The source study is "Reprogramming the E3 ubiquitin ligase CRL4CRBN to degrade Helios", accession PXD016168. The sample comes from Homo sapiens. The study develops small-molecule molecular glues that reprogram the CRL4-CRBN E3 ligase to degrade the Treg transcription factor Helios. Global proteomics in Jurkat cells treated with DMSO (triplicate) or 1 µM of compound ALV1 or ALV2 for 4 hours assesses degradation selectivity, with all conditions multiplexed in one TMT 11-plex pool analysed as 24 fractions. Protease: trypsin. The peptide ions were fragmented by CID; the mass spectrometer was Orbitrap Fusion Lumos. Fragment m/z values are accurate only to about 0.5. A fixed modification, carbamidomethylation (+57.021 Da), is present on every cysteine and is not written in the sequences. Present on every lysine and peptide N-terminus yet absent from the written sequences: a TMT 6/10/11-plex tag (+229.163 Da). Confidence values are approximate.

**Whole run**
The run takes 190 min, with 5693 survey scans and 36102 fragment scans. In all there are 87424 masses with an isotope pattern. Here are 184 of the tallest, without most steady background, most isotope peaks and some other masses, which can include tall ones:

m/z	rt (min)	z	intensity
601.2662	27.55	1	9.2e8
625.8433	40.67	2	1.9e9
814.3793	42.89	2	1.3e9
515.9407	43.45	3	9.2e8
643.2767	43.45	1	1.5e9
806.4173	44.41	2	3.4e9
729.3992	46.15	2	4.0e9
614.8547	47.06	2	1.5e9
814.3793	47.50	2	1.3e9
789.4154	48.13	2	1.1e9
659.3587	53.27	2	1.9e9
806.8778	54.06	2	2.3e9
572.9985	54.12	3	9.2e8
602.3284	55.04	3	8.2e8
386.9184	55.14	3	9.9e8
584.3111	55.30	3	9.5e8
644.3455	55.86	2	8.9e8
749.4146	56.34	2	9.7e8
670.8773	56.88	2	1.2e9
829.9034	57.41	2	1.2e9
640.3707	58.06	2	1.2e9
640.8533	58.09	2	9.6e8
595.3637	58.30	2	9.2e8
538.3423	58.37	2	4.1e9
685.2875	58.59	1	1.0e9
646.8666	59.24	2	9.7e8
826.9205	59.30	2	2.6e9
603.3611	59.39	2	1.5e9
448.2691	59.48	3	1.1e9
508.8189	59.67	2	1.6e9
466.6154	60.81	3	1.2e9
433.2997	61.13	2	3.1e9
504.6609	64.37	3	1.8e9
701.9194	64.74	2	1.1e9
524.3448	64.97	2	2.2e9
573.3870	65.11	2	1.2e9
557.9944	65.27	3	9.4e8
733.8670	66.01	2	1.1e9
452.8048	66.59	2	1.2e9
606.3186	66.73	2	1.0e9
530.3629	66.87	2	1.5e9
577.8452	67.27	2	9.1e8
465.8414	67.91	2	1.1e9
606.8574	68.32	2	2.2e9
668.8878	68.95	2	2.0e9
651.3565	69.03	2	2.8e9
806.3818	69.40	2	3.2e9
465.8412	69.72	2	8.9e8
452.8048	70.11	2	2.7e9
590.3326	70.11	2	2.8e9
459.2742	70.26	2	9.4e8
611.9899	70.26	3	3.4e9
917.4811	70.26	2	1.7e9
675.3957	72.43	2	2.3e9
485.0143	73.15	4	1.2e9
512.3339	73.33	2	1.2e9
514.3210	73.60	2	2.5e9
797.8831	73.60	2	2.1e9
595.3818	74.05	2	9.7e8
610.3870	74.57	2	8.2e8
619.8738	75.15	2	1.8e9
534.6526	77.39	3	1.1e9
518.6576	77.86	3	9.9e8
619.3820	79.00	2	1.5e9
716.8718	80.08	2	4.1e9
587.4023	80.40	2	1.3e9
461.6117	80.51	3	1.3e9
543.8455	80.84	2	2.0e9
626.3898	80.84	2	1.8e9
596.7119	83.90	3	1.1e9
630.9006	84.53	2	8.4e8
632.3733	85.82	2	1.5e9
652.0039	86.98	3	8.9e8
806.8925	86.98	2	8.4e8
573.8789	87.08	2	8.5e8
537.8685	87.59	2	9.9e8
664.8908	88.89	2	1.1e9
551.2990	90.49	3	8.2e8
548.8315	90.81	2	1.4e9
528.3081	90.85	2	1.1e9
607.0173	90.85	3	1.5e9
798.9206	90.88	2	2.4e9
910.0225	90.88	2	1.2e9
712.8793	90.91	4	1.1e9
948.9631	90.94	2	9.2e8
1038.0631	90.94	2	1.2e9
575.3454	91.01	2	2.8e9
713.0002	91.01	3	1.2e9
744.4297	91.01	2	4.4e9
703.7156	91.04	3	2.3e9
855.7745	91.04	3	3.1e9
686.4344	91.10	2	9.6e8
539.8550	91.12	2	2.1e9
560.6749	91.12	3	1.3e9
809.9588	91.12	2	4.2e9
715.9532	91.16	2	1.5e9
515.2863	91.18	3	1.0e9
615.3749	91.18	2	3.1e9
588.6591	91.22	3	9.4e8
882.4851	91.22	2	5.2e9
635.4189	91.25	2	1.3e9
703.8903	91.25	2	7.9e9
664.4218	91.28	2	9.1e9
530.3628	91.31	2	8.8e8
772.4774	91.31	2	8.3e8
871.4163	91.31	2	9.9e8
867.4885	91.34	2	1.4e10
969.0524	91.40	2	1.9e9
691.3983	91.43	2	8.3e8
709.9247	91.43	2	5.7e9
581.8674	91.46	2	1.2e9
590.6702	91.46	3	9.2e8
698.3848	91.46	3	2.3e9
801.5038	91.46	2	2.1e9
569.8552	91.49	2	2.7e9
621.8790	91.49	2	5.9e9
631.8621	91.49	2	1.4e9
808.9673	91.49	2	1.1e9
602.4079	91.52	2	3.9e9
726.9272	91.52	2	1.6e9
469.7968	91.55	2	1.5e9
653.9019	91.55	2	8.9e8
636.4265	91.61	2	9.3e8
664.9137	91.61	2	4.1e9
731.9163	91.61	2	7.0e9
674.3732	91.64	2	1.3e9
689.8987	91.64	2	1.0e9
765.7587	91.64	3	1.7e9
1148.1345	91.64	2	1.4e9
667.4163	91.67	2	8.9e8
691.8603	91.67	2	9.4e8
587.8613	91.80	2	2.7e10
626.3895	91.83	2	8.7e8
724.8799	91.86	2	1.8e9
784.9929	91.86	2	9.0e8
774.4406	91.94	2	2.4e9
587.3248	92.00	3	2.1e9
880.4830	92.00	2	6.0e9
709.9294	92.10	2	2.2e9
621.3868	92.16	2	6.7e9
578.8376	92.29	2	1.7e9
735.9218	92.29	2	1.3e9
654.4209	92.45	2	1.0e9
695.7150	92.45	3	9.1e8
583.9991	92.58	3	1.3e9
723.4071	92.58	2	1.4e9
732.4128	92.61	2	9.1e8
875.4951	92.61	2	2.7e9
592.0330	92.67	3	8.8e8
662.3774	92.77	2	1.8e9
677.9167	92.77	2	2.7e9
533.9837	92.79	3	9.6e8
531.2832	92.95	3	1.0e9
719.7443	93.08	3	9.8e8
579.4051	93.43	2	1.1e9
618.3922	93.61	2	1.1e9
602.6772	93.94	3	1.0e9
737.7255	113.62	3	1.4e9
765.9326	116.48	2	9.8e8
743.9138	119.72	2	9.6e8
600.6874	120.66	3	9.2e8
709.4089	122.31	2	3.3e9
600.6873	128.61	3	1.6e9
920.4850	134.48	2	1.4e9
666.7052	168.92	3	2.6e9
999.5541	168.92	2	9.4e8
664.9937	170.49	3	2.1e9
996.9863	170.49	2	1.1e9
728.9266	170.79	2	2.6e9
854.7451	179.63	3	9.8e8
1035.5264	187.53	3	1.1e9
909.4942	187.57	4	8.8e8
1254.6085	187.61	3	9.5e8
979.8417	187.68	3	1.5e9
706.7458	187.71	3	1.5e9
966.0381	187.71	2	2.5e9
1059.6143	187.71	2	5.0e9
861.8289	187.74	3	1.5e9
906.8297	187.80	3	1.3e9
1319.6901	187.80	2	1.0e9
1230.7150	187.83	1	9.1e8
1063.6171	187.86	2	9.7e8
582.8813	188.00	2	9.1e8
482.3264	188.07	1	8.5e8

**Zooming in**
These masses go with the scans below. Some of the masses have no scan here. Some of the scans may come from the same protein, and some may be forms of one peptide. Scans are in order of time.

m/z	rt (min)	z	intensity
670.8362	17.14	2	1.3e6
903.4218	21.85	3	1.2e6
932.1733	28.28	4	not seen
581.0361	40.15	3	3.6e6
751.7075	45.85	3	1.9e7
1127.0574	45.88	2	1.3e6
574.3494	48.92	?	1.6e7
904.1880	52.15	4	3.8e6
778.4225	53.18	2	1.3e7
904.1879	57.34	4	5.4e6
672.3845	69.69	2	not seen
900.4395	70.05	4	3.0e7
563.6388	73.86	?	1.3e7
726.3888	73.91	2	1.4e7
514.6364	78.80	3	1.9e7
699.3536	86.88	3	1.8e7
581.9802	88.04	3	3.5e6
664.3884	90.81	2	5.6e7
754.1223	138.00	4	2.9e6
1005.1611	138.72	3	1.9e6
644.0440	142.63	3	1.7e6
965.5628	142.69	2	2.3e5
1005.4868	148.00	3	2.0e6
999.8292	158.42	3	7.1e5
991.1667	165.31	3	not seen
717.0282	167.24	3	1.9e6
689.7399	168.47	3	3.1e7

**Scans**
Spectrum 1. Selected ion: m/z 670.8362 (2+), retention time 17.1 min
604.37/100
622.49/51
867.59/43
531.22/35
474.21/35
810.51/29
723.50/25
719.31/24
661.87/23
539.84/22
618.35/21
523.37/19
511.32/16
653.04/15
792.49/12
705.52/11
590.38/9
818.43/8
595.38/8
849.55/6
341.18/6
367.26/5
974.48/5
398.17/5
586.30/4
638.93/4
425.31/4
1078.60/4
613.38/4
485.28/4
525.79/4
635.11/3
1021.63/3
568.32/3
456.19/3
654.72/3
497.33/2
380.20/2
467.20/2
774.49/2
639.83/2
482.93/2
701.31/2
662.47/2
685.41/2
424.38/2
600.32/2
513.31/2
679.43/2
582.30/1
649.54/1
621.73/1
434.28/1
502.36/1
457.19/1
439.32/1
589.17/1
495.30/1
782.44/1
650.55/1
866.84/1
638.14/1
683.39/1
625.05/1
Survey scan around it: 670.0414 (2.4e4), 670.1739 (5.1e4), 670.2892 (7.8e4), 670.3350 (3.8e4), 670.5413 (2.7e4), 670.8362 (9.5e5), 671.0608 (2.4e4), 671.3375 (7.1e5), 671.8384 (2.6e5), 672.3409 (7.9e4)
Peptide call: HGVVTSGPGGED
Match probability: 99%
Protein: Mediator of RNA polymerase II transcription subunit 1 (MED1, Q15648)
Marked peaks: b11(2+) or b4-H2O at 604.37 | b4 at 622.49 | b7 at 867.59 | y6 at 531.22 | y5 at 474.21 | b6 at 810.51 | b5 at 723.50 | y8 at 719.31 | p-H2O(2+) at 661.87 | b10(2+) at 539.84 | y7 at 618.35 | b3 at 523.37 | b9(2+) at 511.32 | b6-H2O at 792.49 | b5-H2O at 705.52 | y9 at 818.43 | b7-H2O at 849.55 | b1 at 367.26 | y11 at 974.48 | b10 at 1078.60 | b9 at 1021.63 | y5-H2O at 456.19 | y8-H2O at 701.31

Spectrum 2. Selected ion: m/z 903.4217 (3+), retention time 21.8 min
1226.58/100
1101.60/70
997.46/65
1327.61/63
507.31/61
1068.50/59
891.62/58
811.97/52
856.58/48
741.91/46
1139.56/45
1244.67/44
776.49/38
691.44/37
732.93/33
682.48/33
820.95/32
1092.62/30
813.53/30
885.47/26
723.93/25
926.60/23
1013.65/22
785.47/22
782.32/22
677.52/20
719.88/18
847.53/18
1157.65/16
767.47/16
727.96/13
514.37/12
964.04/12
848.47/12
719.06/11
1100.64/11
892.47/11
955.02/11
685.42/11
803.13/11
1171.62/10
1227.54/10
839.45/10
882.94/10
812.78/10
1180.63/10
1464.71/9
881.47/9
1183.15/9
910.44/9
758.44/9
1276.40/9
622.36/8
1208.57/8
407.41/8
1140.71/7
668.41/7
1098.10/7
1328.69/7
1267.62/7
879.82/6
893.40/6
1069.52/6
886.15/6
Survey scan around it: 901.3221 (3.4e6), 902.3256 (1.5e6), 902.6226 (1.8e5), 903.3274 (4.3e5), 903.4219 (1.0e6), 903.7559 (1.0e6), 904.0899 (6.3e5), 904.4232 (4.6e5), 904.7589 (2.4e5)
Peptide call: NGLGNQLSSGSHTSAASQCDSASSR
Match probability: 99%
Protein: Threonylcarbamoyladenosine tRNA methylthiotransferase (CDKAL1, Q5VV42)
Marked peaks: y12 at 1226.58 | b20(2+) at 1101.60 | y9 at 997.46 | y13 at 1327.61 | y5 at 507.31 | y10 at 1068.50 | b15-H2O(2+) at 811.97 | b16(2+) at 856.58 | b13(2+) at 741.91 | y11 at 1139.56 | b11 at 1244.67 | y15(2+) at 776.49 | b12(2+) at 691.44 | y14(2+) at 732.93 | b12-H2O(2+) at 682.48 | b15(2+) at 820.95 | b20-H2O(2+) at 1092.62 | b6 at 813.53 | y14-H2O(2+) at 723.93 | b7 at 926.60 | b8 at 1013.65 | b14(2+) or a6 at 785.47 | y7 at 782.32 | b16-H2O(2+) at 847.53 | b10 at 1157.65 | y15-H2O(2+) at 767.47 | b3 at 514.37 | b18(2+) at 964.04 | b9 at 1100.64 | b18-H2O(2+) at 955.02 | b5 at 685.42 | b22-H2O(2+) at 1171.62 | y12+i at 1227.54 | y17-H2O(2+) at 839.45 | y18-H2O(2+) at 882.94 | b22(2+) at 1180.63 | y14 at 1464.71 | y24(2+) at 1183.15 | y8 at 910.44 | y6 at 622.36 | y12-H2O at 1208.57 | b6(2+) at 407.41 | b5-NH3 at 668.41 | y22(2+) at 1098.10 | y13+i at 1328.69 | b24(2+) at 1267.62

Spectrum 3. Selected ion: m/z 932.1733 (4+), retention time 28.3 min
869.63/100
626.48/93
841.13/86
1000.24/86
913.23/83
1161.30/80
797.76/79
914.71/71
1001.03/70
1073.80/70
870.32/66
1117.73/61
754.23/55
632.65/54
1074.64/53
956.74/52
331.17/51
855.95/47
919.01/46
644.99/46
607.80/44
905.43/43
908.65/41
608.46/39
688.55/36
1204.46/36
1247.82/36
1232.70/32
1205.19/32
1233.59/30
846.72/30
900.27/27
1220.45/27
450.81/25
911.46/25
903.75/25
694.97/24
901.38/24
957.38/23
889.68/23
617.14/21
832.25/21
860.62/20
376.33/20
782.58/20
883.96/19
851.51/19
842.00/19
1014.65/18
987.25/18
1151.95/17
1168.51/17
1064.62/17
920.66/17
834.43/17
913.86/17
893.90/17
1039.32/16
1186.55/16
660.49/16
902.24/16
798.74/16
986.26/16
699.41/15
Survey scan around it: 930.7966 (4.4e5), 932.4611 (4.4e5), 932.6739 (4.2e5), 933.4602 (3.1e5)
Peptide call: TPPSSNSCTASSSSFSSSGSSMSSSQNQHGSSK
Match probability: 99%
Protein: Mediator of RNA polymerase II transcription subunit 1 (MED1, Q15648)
Marked peaks: y18(2+) at 1000.24 | y16(2+) at 913.23 | y19(2+) at 1073.80 | y17(2+) at 956.74 | b1 at 331.17 | y24(3+) at 855.95 | y10(2+) at 644.99 | y11(2+) at 688.55 | y22(2+) at 1204.46 | y23(2+) at 1247.82 | b10 at 1232.70 | b10+i at 1233.59 | b7 at 900.27 | y25(3+) at 889.68 | y23(3+) at 832.25 | y1 at 376.33 | b19-H2O(2+) at 1014.65 | y19-H2O(2+) at 1064.62 | b11(2+) at 660.49 | b5 at 699.41

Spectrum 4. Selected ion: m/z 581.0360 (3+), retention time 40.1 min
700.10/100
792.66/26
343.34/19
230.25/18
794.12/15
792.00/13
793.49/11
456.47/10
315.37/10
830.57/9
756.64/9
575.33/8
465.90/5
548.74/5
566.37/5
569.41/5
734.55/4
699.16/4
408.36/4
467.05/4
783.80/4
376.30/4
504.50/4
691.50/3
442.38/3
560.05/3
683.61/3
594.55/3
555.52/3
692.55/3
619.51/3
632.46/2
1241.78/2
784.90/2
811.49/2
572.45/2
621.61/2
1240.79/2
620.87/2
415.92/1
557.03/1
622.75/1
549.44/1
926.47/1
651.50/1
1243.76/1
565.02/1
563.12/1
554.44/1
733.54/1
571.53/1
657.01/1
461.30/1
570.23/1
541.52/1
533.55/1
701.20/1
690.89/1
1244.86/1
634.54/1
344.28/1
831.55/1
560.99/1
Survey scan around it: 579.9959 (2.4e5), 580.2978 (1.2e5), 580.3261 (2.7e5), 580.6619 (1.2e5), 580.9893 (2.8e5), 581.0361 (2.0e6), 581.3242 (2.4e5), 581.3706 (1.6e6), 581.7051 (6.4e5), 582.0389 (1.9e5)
Peptide call: IPNKPTQQK
Match probability: 99%
Protein: Transcription initiation factor TFIID subunit 1 (TAF1, P21675) (or a close relative)
Marked peaks: y8(2+) at 700.10 | b1 at 343.34 | b4(2+) at 456.47 | a1 at 315.37 | y5 at 830.57 | p-H2O(3+) at 575.33 | y1 at 376.30 | y2 at 504.50 | b8(2+) at 683.61 | y6(2+) at 594.55 | b6(2+) at 555.52 | b7(2+) at 619.51 | y3 at 632.46 | y5+i at 831.55

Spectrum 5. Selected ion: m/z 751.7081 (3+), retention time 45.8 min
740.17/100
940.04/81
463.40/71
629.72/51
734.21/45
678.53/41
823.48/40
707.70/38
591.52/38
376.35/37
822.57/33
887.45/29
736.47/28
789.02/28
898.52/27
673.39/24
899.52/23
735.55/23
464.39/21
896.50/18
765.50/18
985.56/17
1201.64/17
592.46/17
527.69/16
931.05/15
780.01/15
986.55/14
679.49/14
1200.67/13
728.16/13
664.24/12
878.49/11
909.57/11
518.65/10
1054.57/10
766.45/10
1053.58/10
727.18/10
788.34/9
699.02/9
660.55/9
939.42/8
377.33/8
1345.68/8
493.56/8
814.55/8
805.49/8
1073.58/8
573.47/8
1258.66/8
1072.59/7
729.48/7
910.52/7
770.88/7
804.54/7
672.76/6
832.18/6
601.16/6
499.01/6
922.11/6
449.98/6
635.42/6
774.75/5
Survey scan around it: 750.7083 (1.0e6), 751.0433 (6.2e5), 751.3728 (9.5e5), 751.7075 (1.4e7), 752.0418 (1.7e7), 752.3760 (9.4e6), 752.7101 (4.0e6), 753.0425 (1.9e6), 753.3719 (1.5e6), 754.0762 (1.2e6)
Peptide call: LSSSMYSSQGSSGSSQSK
Match probability: 99%
Protein: Mediator of RNA polymerase II transcription subunit 1 (MED1, Q15648)
Marked peaks: y2 at 463.40 | b10(2+) at 629.72 | y4 or y12(2+) at 678.53 | b12-H2O(2+) at 707.70 | y3 or y10(2+) at 591.52 | y1 at 376.35 | y6 at 822.57 | b6 at 898.52 | b5 at 735.55 | y2+i at 464.39 | y5 at 765.50 | b7 at 985.56 | y9(2+) at 527.69 | b9 at 1200.67 | y7 at 909.57 | b8-H2O at 1054.57 | y5+i at 766.45 | y9 at 1053.58 | b14(2+) at 788.34 | y4-H2O at 660.55 | b17(2+) at 939.42 | y1+i at 377.33 | y6-NH3 at 805.49 | y3-H2O at 573.47 | b8 at 1072.59 | y7+i at 910.52 | y6-H2O at 804.54 | b11(2+) at 672.76 | b15(2+) at 832.18 | b9(2+) at 601.16 | y8(2+) at 499.01 | b6(2+) at 449.98

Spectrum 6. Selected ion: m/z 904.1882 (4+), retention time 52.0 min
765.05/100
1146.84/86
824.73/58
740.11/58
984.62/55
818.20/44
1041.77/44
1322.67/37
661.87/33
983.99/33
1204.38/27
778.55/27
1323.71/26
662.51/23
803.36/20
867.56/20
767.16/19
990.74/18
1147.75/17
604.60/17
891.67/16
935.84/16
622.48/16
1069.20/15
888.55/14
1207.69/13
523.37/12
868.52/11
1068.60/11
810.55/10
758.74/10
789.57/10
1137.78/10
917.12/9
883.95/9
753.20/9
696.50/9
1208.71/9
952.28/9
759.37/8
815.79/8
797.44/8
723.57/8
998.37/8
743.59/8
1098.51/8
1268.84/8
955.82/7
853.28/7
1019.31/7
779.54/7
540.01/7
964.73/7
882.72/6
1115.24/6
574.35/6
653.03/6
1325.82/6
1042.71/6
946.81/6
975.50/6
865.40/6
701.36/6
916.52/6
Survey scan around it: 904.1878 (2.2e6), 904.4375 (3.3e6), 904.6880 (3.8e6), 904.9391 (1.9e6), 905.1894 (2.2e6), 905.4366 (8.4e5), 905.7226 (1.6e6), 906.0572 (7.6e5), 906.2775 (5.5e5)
Against scan 1, this peptide measures about 2273.07 Da heavier. The peaks in common include that scan's b3, b4, b5, b6, b7 and b10(2+).
Peptide call: HGVVTSGPGGEDPLDGQM[Oxidation]GVSTNSSSHPMSSK
Match probability: 98%
Protein: Mediator of RNA polymerase II transcription subunit 1 (MED1, Q15648)
Marked peaks: y20(3+) at 765.05 | y20(2+) at 1146.84 | b15(2+) at 824.73 | y12(2+) at 740.11 | y14(2+) at 818.20 | y18(2+) at 1041.77 | b12 at 1322.67 | b12(2+) at 661.87 | y17(2+) at 983.99 | y21(2+) at 1204.38 | y5 at 778.55 | b12+i at 1323.71 | y21(3+) at 803.36 | b7 at 867.56 | b14(2+) at 767.16 | b18(2+) at 990.74 | y15(2+) at 891.67 | y26(3+) at 935.84 | b4 at 622.48 | b11 at 1207.69 | b3 at 523.37 | b7+i at 868.52 | b20(2+) at 1068.60 | b6 at 810.55 | y13(2+) at 789.57 | y20-H2O(2+) at 1137.78 | b17(2+) at 917.12 | y11(2+) at 696.50 | b11+i at 1208.71 | b5 at 723.57 | y28(3+) at 998.37 | y22(2+) at 1268.84 | y16(2+) at 955.82 | b16(2+) at 853.28 | b19(2+) at 1019.31 | y5+i at 779.54 | b10(2+) at 540.01 | y24(2+) at 1325.82 | y23(3+) at 865.40

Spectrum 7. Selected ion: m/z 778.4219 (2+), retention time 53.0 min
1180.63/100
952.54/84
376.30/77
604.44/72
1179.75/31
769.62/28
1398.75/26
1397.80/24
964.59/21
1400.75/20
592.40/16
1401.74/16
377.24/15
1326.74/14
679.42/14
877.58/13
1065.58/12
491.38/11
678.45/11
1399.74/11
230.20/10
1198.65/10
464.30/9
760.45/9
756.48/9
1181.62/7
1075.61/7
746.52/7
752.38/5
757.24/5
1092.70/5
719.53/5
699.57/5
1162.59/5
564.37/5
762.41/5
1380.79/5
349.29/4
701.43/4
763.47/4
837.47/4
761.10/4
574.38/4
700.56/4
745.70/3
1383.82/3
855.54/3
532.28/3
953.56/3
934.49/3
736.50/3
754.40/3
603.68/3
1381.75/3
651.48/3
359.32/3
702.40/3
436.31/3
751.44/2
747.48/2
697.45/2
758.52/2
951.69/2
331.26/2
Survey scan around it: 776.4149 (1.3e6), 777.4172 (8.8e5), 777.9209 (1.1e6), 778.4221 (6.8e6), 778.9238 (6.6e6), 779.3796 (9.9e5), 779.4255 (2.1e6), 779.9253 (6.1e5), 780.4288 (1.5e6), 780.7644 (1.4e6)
Peptide call: FSQSTGDIDK
Match probability: 99%
Protein: Transcription initiation factor TFIID subunit 1 (TAF1, P21675)
Marked peaks: b9 at 1180.63 | b7 at 952.54 | y1 at 376.30 | y3 at 604.44 | y9 at 1179.75 | p-H2O(2+) at 769.62 | y7 at 964.59 | b3 at 592.40 | b1 at 377.24 | b4 at 679.42 | y6 at 877.58 | b8 at 1065.58 | y2 at 491.38 | b2 at 464.30 | b9+i at 1181.62 | y8-NH3 at 1075.61 | y8 at 1092.70 | y4 at 719.53 | a3 at 564.37 | b5-H2O at 762.41 | a1 at 349.29 | y4-H2O at 701.43 | b6 at 837.47 | b3-H2O at 574.38 | b7+i at 953.56 | b7-H2O at 934.49 | a4 at 651.48 | y1-NH3 at 359.32 | a2 at 436.31 | y5-H2O at 758.52

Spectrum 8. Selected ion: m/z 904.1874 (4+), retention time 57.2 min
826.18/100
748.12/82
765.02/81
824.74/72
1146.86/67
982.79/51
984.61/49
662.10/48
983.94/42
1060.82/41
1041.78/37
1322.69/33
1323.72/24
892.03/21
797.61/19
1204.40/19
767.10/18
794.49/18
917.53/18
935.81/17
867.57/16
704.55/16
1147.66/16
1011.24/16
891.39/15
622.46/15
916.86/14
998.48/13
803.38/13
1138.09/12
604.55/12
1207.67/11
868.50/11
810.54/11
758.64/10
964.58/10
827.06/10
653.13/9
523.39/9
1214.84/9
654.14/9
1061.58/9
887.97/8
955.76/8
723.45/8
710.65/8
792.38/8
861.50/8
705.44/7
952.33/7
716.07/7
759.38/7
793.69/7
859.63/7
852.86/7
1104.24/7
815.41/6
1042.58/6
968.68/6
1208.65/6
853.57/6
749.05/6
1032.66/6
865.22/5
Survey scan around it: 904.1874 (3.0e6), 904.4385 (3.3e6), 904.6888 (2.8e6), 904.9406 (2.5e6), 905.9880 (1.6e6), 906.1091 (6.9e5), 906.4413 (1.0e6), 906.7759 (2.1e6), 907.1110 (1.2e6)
The same precursor as scan 6, but 5 min later. A modification may sit on another residue here, which would move the fragments between the two sites. Recurring here: scan 6's y18(2+), y20(2+), y20(3+), y21(2+), y21(3+), y23(3+), y26(3+) and y28(3+).
Peptide call: HGVVTSGPGGEDPLDGQMGVSTNSSSHPM[Oxidation]SSK
Match probability: 99%
Protein: Mediator of RNA polymerase II transcription subunit 1 (MED1, Q15648)
Marked peaks: y14(2+) at 826.18 | y12(2+) at 748.12 | y20(3+) at 765.02 | b15(2+) at 824.74 | y20(2+) at 1146.86 | b18(2+) at 982.79 | b12(2+) at 662.10 | b20(2+) at 1060.82 | y18(2+) at 1041.78 | b12 at 1322.69 | b12+i at 1323.72 | y21(2+) at 1204.40 | b14(2+) at 767.10 | y5 at 794.49 | y26(3+) at 935.81 | b7 at 867.57 | y11(2+) at 704.55 | b19(2+) at 1011.24 | b4 at 622.46 | b17(2+) or y25(3+) at 916.86 | y28(3+) at 998.48 | y21(3+) at 803.38 | b11(2+) or b4-H2O at 604.55 | b11 at 1207.67 | b7+i at 868.50 | b6 at 810.54 | b8 at 964.58 | b3 at 523.39 | y16(2+) at 955.76 | b5 at 723.45 | b13(2+) at 710.65 | b6-H2O at 792.38 | b16(2+) at 852.86 | b21(2+) at 1104.24 | b11+i at 1208.65 | y18-H2O(2+) at 1032.66 | y23(3+) at 865.22

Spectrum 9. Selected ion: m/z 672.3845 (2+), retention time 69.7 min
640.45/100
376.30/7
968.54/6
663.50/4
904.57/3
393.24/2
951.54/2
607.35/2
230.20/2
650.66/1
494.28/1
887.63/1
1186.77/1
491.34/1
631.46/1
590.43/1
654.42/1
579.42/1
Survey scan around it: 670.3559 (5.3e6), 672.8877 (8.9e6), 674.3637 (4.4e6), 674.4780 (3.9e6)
Peptide call: YTIM[Oxidation]VDK
Match probability: 90%
Protein: Condensin-2 complex subunit D3 (NCAPD3, P42695)
Marked peaks: y1 at 376.30 | b6 at 968.54 | p-H2O(2+) at 663.50 | b1 at 393.24 | b3 at 607.35 | b2 at 494.28 | y2 at 491.34 | y3 at 590.43 | a3 at 579.42

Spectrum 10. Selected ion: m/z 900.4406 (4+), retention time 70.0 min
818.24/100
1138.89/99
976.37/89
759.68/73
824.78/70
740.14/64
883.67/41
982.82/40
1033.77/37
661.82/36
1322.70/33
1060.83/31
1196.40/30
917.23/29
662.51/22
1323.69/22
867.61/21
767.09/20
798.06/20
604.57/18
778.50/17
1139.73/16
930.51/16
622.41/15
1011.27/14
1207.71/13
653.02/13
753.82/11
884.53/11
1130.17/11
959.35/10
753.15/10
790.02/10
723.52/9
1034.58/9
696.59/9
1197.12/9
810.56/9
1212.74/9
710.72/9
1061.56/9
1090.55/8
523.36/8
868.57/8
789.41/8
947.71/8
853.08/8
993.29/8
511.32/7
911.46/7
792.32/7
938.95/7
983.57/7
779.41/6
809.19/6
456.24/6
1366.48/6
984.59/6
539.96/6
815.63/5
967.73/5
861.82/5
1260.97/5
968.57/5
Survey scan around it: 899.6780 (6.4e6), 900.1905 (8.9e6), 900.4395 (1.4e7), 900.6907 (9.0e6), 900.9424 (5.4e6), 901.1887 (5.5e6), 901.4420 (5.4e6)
Peptide call: HGVVTSGPGGEDPLDGQMGVSTNSSSHPMSSK selected as M+1
Match probability: 85%
Other contenders: HGVVTSGPGGEDPLDGQ[Deamidated]MGVSTNSSSHPMSSK (prob. 10%); HGVVTSGPGGEDPLDGQMGVSTN[Deamidated]SSSHPMSSK (prob. 5%)
A deamidated peptide is hard to tell from a heavier isotope of the unmodified one.
Protein: Mediator of RNA polymerase II transcription subunit 1 (MED1, Q15648)
Marked peaks for the leading candidate: y14(2+) at 818.24 | y20(2+) at 1138.89 | y17(2+) at 976.37 | y20(3+) at 759.68 | b15(2+) at 824.78 | y12(2+) at 740.14 | y15(2+) at 883.67 | b18(2+) at 982.82 | y18(2+) at 1033.77 | b12(2+) at 661.82 | b12 at 1322.70 | b20(2+) at 1060.83 | y21(2+) at 1196.40 | b17(2+) at 917.23 | b12+i at 1323.69 | b7 at 867.61 | b14(2+) at 767.09 | y21(3+) at 798.06 | b11(2+) or b4-H2O at 604.57 | y5 at 778.50 | y26(3+) at 930.51 | b4 at 622.41 | b19(2+) at 1011.27 | b11 at 1207.71 | y27(3+) at 959.35 | b5 at 723.52 | y11(2+) at 696.59 | b6 at 810.56 | b13(2+) at 710.72 | b3 at 523.36 | b7+i at 868.57 | y13(2+) at 789.41 | y16(2+) at 947.71 | b16(2+) at 853.08 | b9(2+) at 511.32 | y25(3+) at 911.46 | y5+i at 779.41 | y25(2+) at 1366.48 | b10(2+) at 539.96 | y22(2+) at 1260.97

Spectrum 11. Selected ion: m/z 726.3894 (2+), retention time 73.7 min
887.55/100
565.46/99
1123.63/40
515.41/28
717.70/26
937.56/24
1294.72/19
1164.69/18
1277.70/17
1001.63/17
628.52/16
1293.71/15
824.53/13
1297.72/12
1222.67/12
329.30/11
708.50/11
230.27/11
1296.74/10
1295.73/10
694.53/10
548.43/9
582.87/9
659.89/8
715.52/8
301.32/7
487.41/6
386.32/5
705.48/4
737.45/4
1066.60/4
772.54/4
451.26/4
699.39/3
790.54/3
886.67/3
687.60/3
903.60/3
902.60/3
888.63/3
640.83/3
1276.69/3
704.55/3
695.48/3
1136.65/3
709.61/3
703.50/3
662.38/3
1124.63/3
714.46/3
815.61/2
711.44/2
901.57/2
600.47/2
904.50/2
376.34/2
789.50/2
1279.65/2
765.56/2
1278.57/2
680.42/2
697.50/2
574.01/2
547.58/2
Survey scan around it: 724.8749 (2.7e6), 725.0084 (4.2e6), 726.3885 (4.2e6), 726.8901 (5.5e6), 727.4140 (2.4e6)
Peptide call: VGELSGDNYLR
Match probability: 99%
Protein: Interleukin-17 receptor A (IL17RA, Q96F46)
Marked peaks: b7 at 887.55 | y4 at 565.46 | y10 at 1123.63 | b3 at 515.41 | p-H2O(2+) at 717.70 | y8 at 937.56 | b9 at 1164.69 | b10 at 1277.70 | b8 at 1001.63 | b4 at 628.52 | y7 at 824.53 | b1 at 329.30 | y4-NH3 at 548.43 | b5 at 715.52 | a1 at 301.32 | a3 at 487.41 | b2 at 386.32 | y6 at 737.45 | y9 at 1066.60 | b6 at 772.54 | y3 at 451.26 | a5 at 687.60 | b7+i at 888.63 | a9 at 1136.65 | y5-H2O at 662.38 | y10+i at 1124.63 | a4 at 600.47 | b10+i at 1278.57 | y5 at 680.42 | b5-H2O at 697.50 | y4-H2O at 547.58

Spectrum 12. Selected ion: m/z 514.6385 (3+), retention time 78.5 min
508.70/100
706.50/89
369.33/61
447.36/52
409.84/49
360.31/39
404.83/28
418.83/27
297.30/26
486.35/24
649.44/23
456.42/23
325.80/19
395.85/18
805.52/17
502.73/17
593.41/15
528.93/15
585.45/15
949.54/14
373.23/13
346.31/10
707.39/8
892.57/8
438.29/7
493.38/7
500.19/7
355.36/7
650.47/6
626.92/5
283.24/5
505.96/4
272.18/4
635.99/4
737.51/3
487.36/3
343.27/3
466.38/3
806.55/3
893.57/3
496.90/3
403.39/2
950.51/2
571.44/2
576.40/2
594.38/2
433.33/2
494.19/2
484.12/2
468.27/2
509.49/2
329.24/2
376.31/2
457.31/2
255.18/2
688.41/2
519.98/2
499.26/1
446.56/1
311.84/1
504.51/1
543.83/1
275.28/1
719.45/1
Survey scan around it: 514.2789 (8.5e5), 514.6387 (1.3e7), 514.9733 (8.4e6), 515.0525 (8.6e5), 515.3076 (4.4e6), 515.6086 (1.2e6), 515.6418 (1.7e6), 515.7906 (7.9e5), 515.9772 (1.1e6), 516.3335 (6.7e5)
Peptide call: ILHGSVGYLTPR
Match probability: 99%
Protein: Mediator of RNA polymerase II transcription subunit 1 (MED1, Q15648)
Marked peaks: p-H2O(3+) at 508.70 | y6 at 706.50 | b5(2+) at 369.33 | b6-H2O(2+) at 409.84 | b6(2+) at 418.83 | b3(2+) at 297.30 | y4 at 486.35 | y5 at 649.44 | b2 at 456.42 | y7 at 805.52 | b3 at 593.41 | b8(2+) at 528.93 | b9(2+) at 585.45 | y9 at 949.54 | y3 at 373.23 | y6+i at 707.39 | y8 at 892.57 | y3-H2O at 355.36 | b10-H2O(2+) at 626.92 | y2 at 272.18 | b10(2+) at 635.99 | b5 at 737.51 | y4+i at 487.36 | b1 at 343.27 | y7+i at 806.55 | y7(2+) at 403.39 | y9+i at 950.51 | b3+i at 594.38 | y4-H2O at 468.27 | b2+i at 457.31

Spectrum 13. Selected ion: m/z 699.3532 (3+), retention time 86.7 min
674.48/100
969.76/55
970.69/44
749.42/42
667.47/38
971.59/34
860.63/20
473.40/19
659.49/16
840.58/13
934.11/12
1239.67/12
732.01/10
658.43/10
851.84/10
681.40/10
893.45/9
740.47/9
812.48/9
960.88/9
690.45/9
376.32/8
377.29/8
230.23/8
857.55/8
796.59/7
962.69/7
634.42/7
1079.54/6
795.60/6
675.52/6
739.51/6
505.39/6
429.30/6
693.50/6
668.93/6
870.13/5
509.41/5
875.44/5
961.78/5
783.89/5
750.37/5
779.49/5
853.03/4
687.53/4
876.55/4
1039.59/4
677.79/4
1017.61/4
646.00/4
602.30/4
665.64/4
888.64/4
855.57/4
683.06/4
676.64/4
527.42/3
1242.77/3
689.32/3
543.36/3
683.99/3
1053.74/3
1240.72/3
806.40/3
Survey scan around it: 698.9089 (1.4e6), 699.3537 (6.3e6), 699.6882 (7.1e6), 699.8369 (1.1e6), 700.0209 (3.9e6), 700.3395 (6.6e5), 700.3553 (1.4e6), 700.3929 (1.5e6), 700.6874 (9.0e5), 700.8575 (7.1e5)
Peptide call: FQEDGSWCPMRPK
Match probability: 99%
Protein: E3 SUMO-protein ligase PIAS2 (PIAS2, O75928)
Marked peaks: y9(2+) at 674.48 | b4 at 749.42 | y12(2+) at 860.63 | y2 at 473.40 | y5-NH3 at 840.58 | b8 at 1239.67 | y10(2+) at 732.01 | b6 at 893.45 | b11(2+) at 812.48 | y1 at 376.32 | y5 at 857.55 | y11(2+) at 796.59 | b3 at 634.42 | b7 at 1079.54 | b2 at 505.39 | y5(2+) at 429.30 | b9(2+) at 668.93 | y6(2+) at 509.41 | b6-H2O at 875.44 | b4+i at 750.37 | y6 at 1017.61 | y8(2+) at 646.00 | y7(2+) at 602.30 | b8+i at 1240.72 | b5 at 806.40

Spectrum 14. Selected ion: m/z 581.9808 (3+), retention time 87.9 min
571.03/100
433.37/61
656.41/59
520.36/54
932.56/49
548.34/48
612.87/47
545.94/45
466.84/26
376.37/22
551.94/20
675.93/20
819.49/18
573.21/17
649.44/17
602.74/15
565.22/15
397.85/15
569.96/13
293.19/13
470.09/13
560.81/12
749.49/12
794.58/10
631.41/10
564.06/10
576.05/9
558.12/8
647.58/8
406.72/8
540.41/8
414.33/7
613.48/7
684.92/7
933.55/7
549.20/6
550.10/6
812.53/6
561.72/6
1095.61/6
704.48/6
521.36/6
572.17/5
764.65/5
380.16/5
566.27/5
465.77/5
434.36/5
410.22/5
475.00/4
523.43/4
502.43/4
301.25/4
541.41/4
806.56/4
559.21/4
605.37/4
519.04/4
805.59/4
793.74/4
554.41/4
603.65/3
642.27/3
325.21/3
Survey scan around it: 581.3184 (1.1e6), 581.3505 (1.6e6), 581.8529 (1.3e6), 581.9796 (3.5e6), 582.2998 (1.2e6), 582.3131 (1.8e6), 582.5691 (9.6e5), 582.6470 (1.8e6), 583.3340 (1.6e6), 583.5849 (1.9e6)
Peptide call: M[Oxidation]VEVDIYESGK
Match probability: 99%
Protein: Threonylcarbamoyladenosine tRNA methylthiotransferase (CDKAL1, Q5VV42)
Marked peaks: y2 at 433.37 | b9(2+) at 656.41 | y3 at 520.36 | b6 at 932.56 | b7(2+) at 548.34 | b8(2+) at 612.87 | b6(2+) at 466.84 | y1 at 376.37 | b5 at 819.49 | y4 at 649.44 | y5-H2O(2+) at 397.85 | y4-H2O at 631.41 | p-H2O(3+) at 576.05 | b9-H2O(2+) at 647.58 | y5(2+) at 406.72 | b6+i at 933.55 | y5 at 812.53 | b7 at 1095.61 | b4 at 704.48 | y3+i at 521.36 | y2+i at 434.36 | y3-H2O at 502.43 | b3 at 605.37 | y4(2+) at 325.21

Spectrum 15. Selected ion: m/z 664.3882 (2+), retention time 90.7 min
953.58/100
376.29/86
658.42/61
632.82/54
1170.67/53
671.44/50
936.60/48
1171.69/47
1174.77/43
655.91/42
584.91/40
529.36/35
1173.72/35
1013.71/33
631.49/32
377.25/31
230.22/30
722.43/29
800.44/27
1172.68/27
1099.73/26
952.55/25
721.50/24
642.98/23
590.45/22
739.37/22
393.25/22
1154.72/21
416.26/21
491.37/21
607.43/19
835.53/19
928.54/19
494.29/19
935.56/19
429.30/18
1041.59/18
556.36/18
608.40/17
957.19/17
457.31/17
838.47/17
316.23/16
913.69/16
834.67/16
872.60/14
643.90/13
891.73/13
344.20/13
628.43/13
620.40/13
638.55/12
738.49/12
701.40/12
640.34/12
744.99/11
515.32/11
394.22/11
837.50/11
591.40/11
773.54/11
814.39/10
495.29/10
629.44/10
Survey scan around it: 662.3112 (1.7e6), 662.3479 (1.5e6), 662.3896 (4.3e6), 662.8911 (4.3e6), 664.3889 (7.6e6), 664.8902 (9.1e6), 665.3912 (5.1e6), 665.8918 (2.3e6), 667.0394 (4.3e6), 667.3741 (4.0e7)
Compared with scan 9, this peptide measures about 15.99 Da lighter. Shared peaks include scan 9's b1, b2, b3, y1, y2 and y3. Moved by the same mass: scan 9's b6 to 952.55.
Peptide call: YTIMVDK
Match probability: 99%
Protein: Condensin-2 complex subunit D3 (NCAPD3, P42695)
Marked peaks: y1 at 376.29 | y1+i at 377.25 | b6 at 952.55 | y4 at 721.50 | y3 at 590.45 | b1 at 393.25 | y2 at 491.37 | b3 at 607.43 | b2 at 494.29 | y6 at 935.56 | y5 at 834.67 | b4 at 738.49 | b5 at 837.50 | y3+i at 591.40

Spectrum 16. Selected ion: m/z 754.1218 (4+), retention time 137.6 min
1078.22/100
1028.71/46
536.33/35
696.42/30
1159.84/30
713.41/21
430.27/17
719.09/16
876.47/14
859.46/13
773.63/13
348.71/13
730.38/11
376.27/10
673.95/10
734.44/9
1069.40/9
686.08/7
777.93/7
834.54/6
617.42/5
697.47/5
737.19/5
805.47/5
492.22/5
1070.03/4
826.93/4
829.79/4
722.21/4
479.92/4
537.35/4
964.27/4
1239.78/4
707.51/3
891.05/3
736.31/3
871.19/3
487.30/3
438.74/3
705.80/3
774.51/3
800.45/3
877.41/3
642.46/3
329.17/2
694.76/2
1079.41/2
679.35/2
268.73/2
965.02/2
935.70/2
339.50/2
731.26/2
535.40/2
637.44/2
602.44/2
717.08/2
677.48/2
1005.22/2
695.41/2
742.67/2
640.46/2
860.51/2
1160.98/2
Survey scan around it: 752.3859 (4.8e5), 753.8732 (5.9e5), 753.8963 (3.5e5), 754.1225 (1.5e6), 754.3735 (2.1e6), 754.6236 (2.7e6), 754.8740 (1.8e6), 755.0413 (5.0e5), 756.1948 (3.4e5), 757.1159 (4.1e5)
Peptide call: CSSLQAPIM[Oxidation]LLSGHEGEVYCCK
Match probability: 99%
Protein: U5 small nuclear ribonucleoprotein 40 kDa protein (SNRNP40, Q96DI7)
Marked peaks: b18(2+) at 1078.22 | b17(2+) at 1028.71 | y2 at 536.33 | y3 at 696.42 | b19(2+) at 1159.84 | y16(3+) at 713.41 | y4(2+) at 430.27 | b6 at 876.47 | y4 at 859.46 | y3(2+) at 348.71 | b11(2+) at 730.38 | y1 at 376.27 | b10(2+) at 673.95 | y10(2+) at 734.44 | y11(2+) at 777.93 | y12(2+) at 834.54 | y3+i at 697.47 | b5 at 805.47 | y5(2+) at 479.92 | y2+i at 537.35 | b20(2+) at 1239.78 | y13(2+) at 891.05 | b14(2+) at 871.19 | b6+i at 877.41 | y3-NH3 at 679.35 | y2(2+) at 268.73 | b15(2+) at 935.70 | b4 at 677.48 | y4+i at 860.51

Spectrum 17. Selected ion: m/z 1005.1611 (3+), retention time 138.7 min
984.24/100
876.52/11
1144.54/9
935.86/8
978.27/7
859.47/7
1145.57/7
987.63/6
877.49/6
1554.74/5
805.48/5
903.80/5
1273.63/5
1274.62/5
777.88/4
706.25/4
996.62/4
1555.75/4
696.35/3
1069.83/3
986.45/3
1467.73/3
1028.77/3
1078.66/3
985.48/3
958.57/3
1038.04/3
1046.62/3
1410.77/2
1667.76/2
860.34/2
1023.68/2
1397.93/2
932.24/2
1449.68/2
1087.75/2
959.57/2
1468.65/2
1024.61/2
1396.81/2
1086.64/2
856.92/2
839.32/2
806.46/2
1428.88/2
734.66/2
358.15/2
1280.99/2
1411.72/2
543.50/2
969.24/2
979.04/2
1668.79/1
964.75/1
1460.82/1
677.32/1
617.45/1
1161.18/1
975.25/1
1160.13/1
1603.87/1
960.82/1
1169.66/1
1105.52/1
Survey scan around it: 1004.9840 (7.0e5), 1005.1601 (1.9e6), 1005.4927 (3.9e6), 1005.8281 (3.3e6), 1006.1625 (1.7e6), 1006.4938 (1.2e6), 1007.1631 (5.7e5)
The same neutral mass as scan 16, at another charge. Recurring here: that scan's b5, b6, b17(2+), y3 and y11(2+).
Peptide call: CSSLQAPIM[Oxidation]LLSGHEGEVYCCK
Match probability: 99%
Protein: U5 small nuclear ribonucleoprotein 40 kDa protein (SNRNP40, Q96DI7)
Marked peaks: b6 at 876.52 | y7 at 1144.54 | y7+i at 1145.57 | b6+i at 877.49 | y11 at 1554.74 | b5 at 805.48 | y8 at 1273.63 | y8+i at 1274.62 | y11(2+) at 777.88 | y11+i at 1555.75 | y3 at 696.35 | y10 at 1467.73 | b17(2+) at 1028.77 | y5 at 958.57 | y9 at 1410.77 | y12 at 1667.76 | y10-H2O at 1449.68 | y5+i at 959.57 | y10+i at 1468.65 | b8 at 1086.64 | b5+i at 806.46 | y9+i at 1411.72 | y12+i at 1668.79 | b13 at 1603.87

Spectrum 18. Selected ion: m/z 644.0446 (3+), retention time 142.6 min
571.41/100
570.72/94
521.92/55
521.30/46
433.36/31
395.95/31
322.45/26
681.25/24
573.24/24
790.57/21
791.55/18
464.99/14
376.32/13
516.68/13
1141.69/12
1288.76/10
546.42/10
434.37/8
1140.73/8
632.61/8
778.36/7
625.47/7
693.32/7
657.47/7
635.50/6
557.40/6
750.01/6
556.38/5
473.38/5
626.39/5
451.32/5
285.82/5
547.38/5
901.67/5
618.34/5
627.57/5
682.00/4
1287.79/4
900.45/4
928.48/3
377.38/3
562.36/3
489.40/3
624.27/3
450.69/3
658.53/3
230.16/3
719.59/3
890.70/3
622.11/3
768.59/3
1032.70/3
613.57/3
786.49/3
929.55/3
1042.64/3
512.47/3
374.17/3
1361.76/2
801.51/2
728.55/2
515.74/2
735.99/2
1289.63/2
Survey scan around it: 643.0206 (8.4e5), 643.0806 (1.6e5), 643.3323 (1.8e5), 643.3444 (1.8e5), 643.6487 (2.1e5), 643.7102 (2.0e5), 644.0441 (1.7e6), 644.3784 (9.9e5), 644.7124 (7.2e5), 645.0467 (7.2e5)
Peptide call: NQQAEQLVFPLGK
Match probability: 99%
Protein: U3 small nucleolar RNA-associated protein 14 homolog C (UTP14C, Q5TAP6)
Marked peaks: b8(2+) at 570.72 | b7(2+) at 521.30 | y2 at 433.36 | y5(2+) at 395.95 | y4(2+) at 322.45 | y5 at 790.57 | b6(2+) at 464.99 | y1 at 376.32 | y3 at 546.42 | y2+i at 434.37 | b8 at 1140.73 | y4-H2O at 625.47 | b9-H2O(2+) at 635.50 | y3+i at 547.38 | b9 at 1287.79 | b6 at 928.48 | y1+i at 377.38 | b6+i at 929.55 | b7-H2O(2+) at 512.47

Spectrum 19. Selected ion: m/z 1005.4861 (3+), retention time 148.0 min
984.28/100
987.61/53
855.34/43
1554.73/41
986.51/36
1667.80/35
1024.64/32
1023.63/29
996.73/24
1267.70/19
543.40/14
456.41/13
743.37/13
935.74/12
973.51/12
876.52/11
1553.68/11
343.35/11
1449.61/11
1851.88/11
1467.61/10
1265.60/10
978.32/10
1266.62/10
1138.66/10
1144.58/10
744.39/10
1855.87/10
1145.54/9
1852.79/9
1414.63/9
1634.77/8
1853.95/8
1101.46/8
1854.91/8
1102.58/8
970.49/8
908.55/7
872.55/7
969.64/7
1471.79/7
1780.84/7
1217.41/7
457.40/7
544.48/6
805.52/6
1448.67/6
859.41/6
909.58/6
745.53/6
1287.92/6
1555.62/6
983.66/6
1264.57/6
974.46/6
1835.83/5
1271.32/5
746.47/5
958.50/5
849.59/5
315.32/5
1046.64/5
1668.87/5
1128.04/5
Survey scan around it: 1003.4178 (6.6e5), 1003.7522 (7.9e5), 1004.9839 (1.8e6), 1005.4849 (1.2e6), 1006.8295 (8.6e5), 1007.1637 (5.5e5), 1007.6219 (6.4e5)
Peptide call: CSSLQAPIM[Oxidation]LLSGHEGEVYCCK selected as M+1
Match probability: 25%
Protein: U5 small nuclear ribonucleoprotein 40 kDa protein (SNRNP40, Q96DI7), if the peptide is right
Marked peaks: y11 at 1554.73 | y12 at 1667.80 | b15(2+) at 935.74 | b7 at 973.51 | b6 at 876.52 | y10-H2O at 1449.61 | b15-H2O at 1851.88 | y10 at 1467.61 | y7 at 1144.58 | y7+i at 1145.54 | b15-H2O+i at 1852.79 | y13 at 1780.84 | b5 at 805.52 | y11+i at 1555.62 | b7+i at 974.46 | y5 at 958.50 | y12+i at 1668.87

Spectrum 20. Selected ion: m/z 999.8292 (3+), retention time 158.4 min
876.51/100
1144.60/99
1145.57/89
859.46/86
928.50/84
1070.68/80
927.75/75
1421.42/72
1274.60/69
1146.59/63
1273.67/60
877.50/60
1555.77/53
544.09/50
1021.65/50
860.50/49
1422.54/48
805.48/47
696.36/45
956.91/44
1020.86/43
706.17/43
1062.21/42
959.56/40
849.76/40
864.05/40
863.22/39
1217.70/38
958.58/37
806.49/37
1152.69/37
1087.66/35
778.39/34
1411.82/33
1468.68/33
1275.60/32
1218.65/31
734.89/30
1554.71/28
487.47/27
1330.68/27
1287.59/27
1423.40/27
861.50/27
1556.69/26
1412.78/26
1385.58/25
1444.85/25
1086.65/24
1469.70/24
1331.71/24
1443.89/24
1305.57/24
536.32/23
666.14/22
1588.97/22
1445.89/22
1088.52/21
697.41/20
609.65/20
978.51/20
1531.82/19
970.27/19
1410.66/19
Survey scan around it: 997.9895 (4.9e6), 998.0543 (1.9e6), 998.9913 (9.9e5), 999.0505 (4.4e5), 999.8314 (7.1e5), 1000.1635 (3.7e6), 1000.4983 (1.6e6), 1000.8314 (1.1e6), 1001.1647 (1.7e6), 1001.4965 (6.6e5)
Against scan 16, the neutral mass is about 15.99 Da lighter. Shared peaks include scan 16's b5, b6, y2, y3 and y4. Moved by the same mass, divided by the ion's charge: that scan's b10(2+) to 666.14, b14(2+) to 863.22, b15(2+) to 927.75, b17(2+) to 1020.86.
Peptide call: CSSLQAPIMLLSGHEGEVYCCK
Match probability: 99%
Protein: U5 small nuclear ribonucleoprotein 40 kDa protein (SNRNP40, Q96DI7)
Marked peaks: b6 at 876.51 | y7 at 1144.60 | y7+i at 1145.57 | y4 at 859.46 | b15(2+) at 927.75 | y8 at 1273.67 | b6+i at 877.50 | y4+i at 860.50 | b5 at 805.48 | y3 at 696.36 | y14(2+) at 956.91 | b17(2+) at 1020.86 | b14(2+) at 863.22 | b9 or y19(2+) at 1217.70 | y5 at 958.58 | y6 at 1087.66 | y11 at 1554.71 | b7(2+) at 487.47 | b10 at 1330.68 | b11+i at 1444.85 | b8 at 1086.65 | b10+i at 1331.71 | b11 at 1443.89 | y2 at 536.32 | b10(2+) at 666.14 | y6+i at 1088.52 | y3+i at 697.41 | y9 at 1410.66

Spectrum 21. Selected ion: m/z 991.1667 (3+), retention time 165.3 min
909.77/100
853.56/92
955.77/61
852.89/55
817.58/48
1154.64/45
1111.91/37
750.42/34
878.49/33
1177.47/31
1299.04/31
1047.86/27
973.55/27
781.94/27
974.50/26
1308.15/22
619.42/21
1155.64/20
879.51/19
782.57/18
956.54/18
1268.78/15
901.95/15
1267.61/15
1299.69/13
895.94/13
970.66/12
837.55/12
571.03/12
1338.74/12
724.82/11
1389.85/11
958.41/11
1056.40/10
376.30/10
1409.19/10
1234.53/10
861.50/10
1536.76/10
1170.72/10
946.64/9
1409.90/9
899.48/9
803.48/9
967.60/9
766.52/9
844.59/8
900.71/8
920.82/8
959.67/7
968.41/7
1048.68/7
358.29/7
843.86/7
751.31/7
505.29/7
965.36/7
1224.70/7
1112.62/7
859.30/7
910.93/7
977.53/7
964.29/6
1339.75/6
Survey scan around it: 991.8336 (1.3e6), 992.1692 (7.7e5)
Peptide call: AVTCTHLQCFDAALYLQMNEK
Match probability: 99%
Protein: E3 SUMO-protein ligase PIAS2 (PIAS2, O75928)
Marked peaks: b14(2+) at 909.77 | b13(2+) at 852.89 | b12(2+) at 817.58 | y7 at 1154.64 | b17(2+) at 1111.91 | y4 at 750.42 | y5 at 878.49 | b18(2+) at 1177.47 | b20(2+) at 1299.04 | b16(2+) at 1047.86 | y6-H2O at 973.55 | b11(2+) at 781.94 | y3 at 619.42 | y7+i at 1155.64 | y5+i at 879.51 | y8 at 1267.61 | b8(2+) at 571.03 | y9 at 1338.74 | b10(2+) at 724.82 | y1 at 376.30 | b19(2+) at 1234.53 | y5-NH3 at 861.50 | y10 at 1409.90 | b6 at 899.48 | y1-H2O at 358.29 | b13-H2O(2+) at 843.86 | y4+i at 751.31 | y2 at 505.29 | a8 at 1112.62 | y9+i at 1339.75

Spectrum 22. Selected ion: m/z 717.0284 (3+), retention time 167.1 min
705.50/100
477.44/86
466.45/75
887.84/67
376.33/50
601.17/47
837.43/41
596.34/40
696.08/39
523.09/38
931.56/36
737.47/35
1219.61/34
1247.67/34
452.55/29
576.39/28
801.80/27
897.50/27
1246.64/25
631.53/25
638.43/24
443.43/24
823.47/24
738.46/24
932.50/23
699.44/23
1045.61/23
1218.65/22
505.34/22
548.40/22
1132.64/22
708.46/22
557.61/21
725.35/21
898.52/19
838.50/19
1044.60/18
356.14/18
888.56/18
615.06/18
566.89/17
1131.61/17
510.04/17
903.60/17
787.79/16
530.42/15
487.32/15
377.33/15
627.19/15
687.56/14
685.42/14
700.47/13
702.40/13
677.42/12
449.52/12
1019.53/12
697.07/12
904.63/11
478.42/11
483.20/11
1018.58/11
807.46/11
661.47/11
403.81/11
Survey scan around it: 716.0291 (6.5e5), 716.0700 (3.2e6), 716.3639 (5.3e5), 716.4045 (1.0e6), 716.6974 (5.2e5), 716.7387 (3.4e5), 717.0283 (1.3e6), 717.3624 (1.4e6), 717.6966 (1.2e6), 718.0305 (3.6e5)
Peptide call: unassigned

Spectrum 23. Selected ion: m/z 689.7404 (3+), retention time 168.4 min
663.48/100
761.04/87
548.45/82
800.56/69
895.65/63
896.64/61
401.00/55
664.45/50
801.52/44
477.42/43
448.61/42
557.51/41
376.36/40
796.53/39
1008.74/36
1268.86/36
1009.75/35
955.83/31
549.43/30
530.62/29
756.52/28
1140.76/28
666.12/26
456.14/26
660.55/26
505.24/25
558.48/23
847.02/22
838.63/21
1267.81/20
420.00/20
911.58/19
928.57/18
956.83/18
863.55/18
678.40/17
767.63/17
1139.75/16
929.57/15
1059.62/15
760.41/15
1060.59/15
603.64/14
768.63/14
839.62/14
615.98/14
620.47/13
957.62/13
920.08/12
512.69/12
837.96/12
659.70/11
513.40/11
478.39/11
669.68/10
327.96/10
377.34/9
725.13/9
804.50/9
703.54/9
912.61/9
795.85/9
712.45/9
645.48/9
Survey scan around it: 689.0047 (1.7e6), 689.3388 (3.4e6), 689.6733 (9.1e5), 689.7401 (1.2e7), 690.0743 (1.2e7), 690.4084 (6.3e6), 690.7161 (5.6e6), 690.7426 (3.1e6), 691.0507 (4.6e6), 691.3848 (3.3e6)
Peptide call: LTLPLAGIMQHDATK
Match probability: 99%
Protein: Transcription initiation factor TFIID subunit 1 (TAF1, P21675) (or a close relative)
Marked peaks: y4 at 663.48 | y3 at 548.45 | y5 at 800.56 | b7 at 895.65 | y5(2+) at 401.00 | y4+i at 664.45 | y5+i at 801.52 | y2 at 477.42 | b7(2+) at 448.61 | b3 at 557.51 | y1 at 376.36 | b8 at 1008.74 | y3+i at 549.43 | y7(2+) at 530.62 | b8(2+) at 505.24 | b6 at 838.63 | b10 at 1267.81 | y6-NH3 at 911.58 | y6 at 928.57 | b5 at 767.63 | b9 at 1139.75 | y7 at 1059.62 | b12(2+) at 760.41 | b6+i at 839.62 | y2+i at 478.39 | y1+i at 377.34 | y6-NH3+i at 912.61 | y4-H2O at 645.48

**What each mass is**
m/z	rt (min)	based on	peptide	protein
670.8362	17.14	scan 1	HGVVTSGPGGED	MED1
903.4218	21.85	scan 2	NGLGNQLSSGSHTSAASQCDSASSR	CDKAL1
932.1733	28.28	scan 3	TPPSSNSCTASSSSFSSSGSSMSSSQNQHGSSK	MED1
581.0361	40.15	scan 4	IPNKPTQQK	TAF1 (or a close relative)
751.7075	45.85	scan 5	LSSSMYSSQGSSGSSQSK	MED1
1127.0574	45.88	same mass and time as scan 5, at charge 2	LSSSMYSSQGSSGSSQSK	MED1
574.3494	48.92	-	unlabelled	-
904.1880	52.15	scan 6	HGVVTSGPGGEDPLDGQM[Oxidation]GVSTNSSSHPMSSK	MED1
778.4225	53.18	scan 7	FSQSTGDIDK	TAF1
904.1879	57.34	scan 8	HGVVTSGPGGEDPLDGQMGVSTNSSSHPM[Oxidation]SSK	MED1
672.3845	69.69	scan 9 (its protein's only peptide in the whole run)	YTIM[Oxidation]VDK	NCAPD3 (rests on one peptide)
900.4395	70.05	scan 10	HGVVTSGPGGEDPLDGQMGVSTNSSSHPMSSK selected as M+1	MED1
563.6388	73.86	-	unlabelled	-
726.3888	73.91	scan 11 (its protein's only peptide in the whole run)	VGELSGDNYLR	IL17RA (rests on one peptide)
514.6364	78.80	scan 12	ILHGSVGYLTPR	MED1
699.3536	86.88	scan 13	FQEDGSWCPMRPK	PIAS2
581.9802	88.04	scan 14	M[Oxidation]VEVDIYESGK	CDKAL1
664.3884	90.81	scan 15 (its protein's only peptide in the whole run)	YTIMVDK	NCAPD3 (rests on one peptide)
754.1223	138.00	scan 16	CSSLQAPIM[Oxidation]LLSGHEGEVYCCK	SNRNP40
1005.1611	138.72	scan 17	CSSLQAPIM[Oxidation]LLSGHEGEVYCCK	SNRNP40
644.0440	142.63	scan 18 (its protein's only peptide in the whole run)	NQQAEQLVFPLGK	UTP14C (rests on one peptide)
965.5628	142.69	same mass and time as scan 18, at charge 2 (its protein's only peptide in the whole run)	NQQAEQLVFPLGK	UTP14C (rests on one peptide)
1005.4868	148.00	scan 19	CSSLQAPIM[Oxidation]LLSGHEGEVYCCK selected as M+1 (only a guess)	SNRNP40, if the peptide is right
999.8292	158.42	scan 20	CSSLQAPIMLLSGHEGEVYCCK	SNRNP40
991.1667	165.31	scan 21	AVTCTHLQCFDAALYLQMNEK	PIAS2
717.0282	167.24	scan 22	unlabelled	-
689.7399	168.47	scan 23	LTLPLAGIMQHDATK	TAF1 (or a close relative)

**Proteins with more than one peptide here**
- Scans 1, 3, 5, 6, 8, 10 and 12: 5 peptides of Mediator of RNA polymerase II transcription subunit 1 (MED1, Q15648). These scans cover residues 203-214, 1127-1144, 1259-1291 and 1312-1343 of its 1581 residues.
- Scans 2 and 14: 2 peptides of Threonylcarbamoyladenosine tRNA methylthiotransferase (CDKAL1, Q5VV42). These scans cover residues 474-484 and 520-544 of its 579 residues.
- Scans 4, 7 and 23: 3 peptides of Transcription initiation factor TFIID subunit 1 (TAF1, P21675). These scans cover residues 228-242, 342-351 and 989-997 of its 1893 residues. 2 of the peptides could also come from a close relative.
- Scans 13 and 21: 2 peptides of E3 SUMO-protein ligase PIAS2 (PIAS2, O75928). These scans cover residues 359-379 and 418-430 of its 621 residues.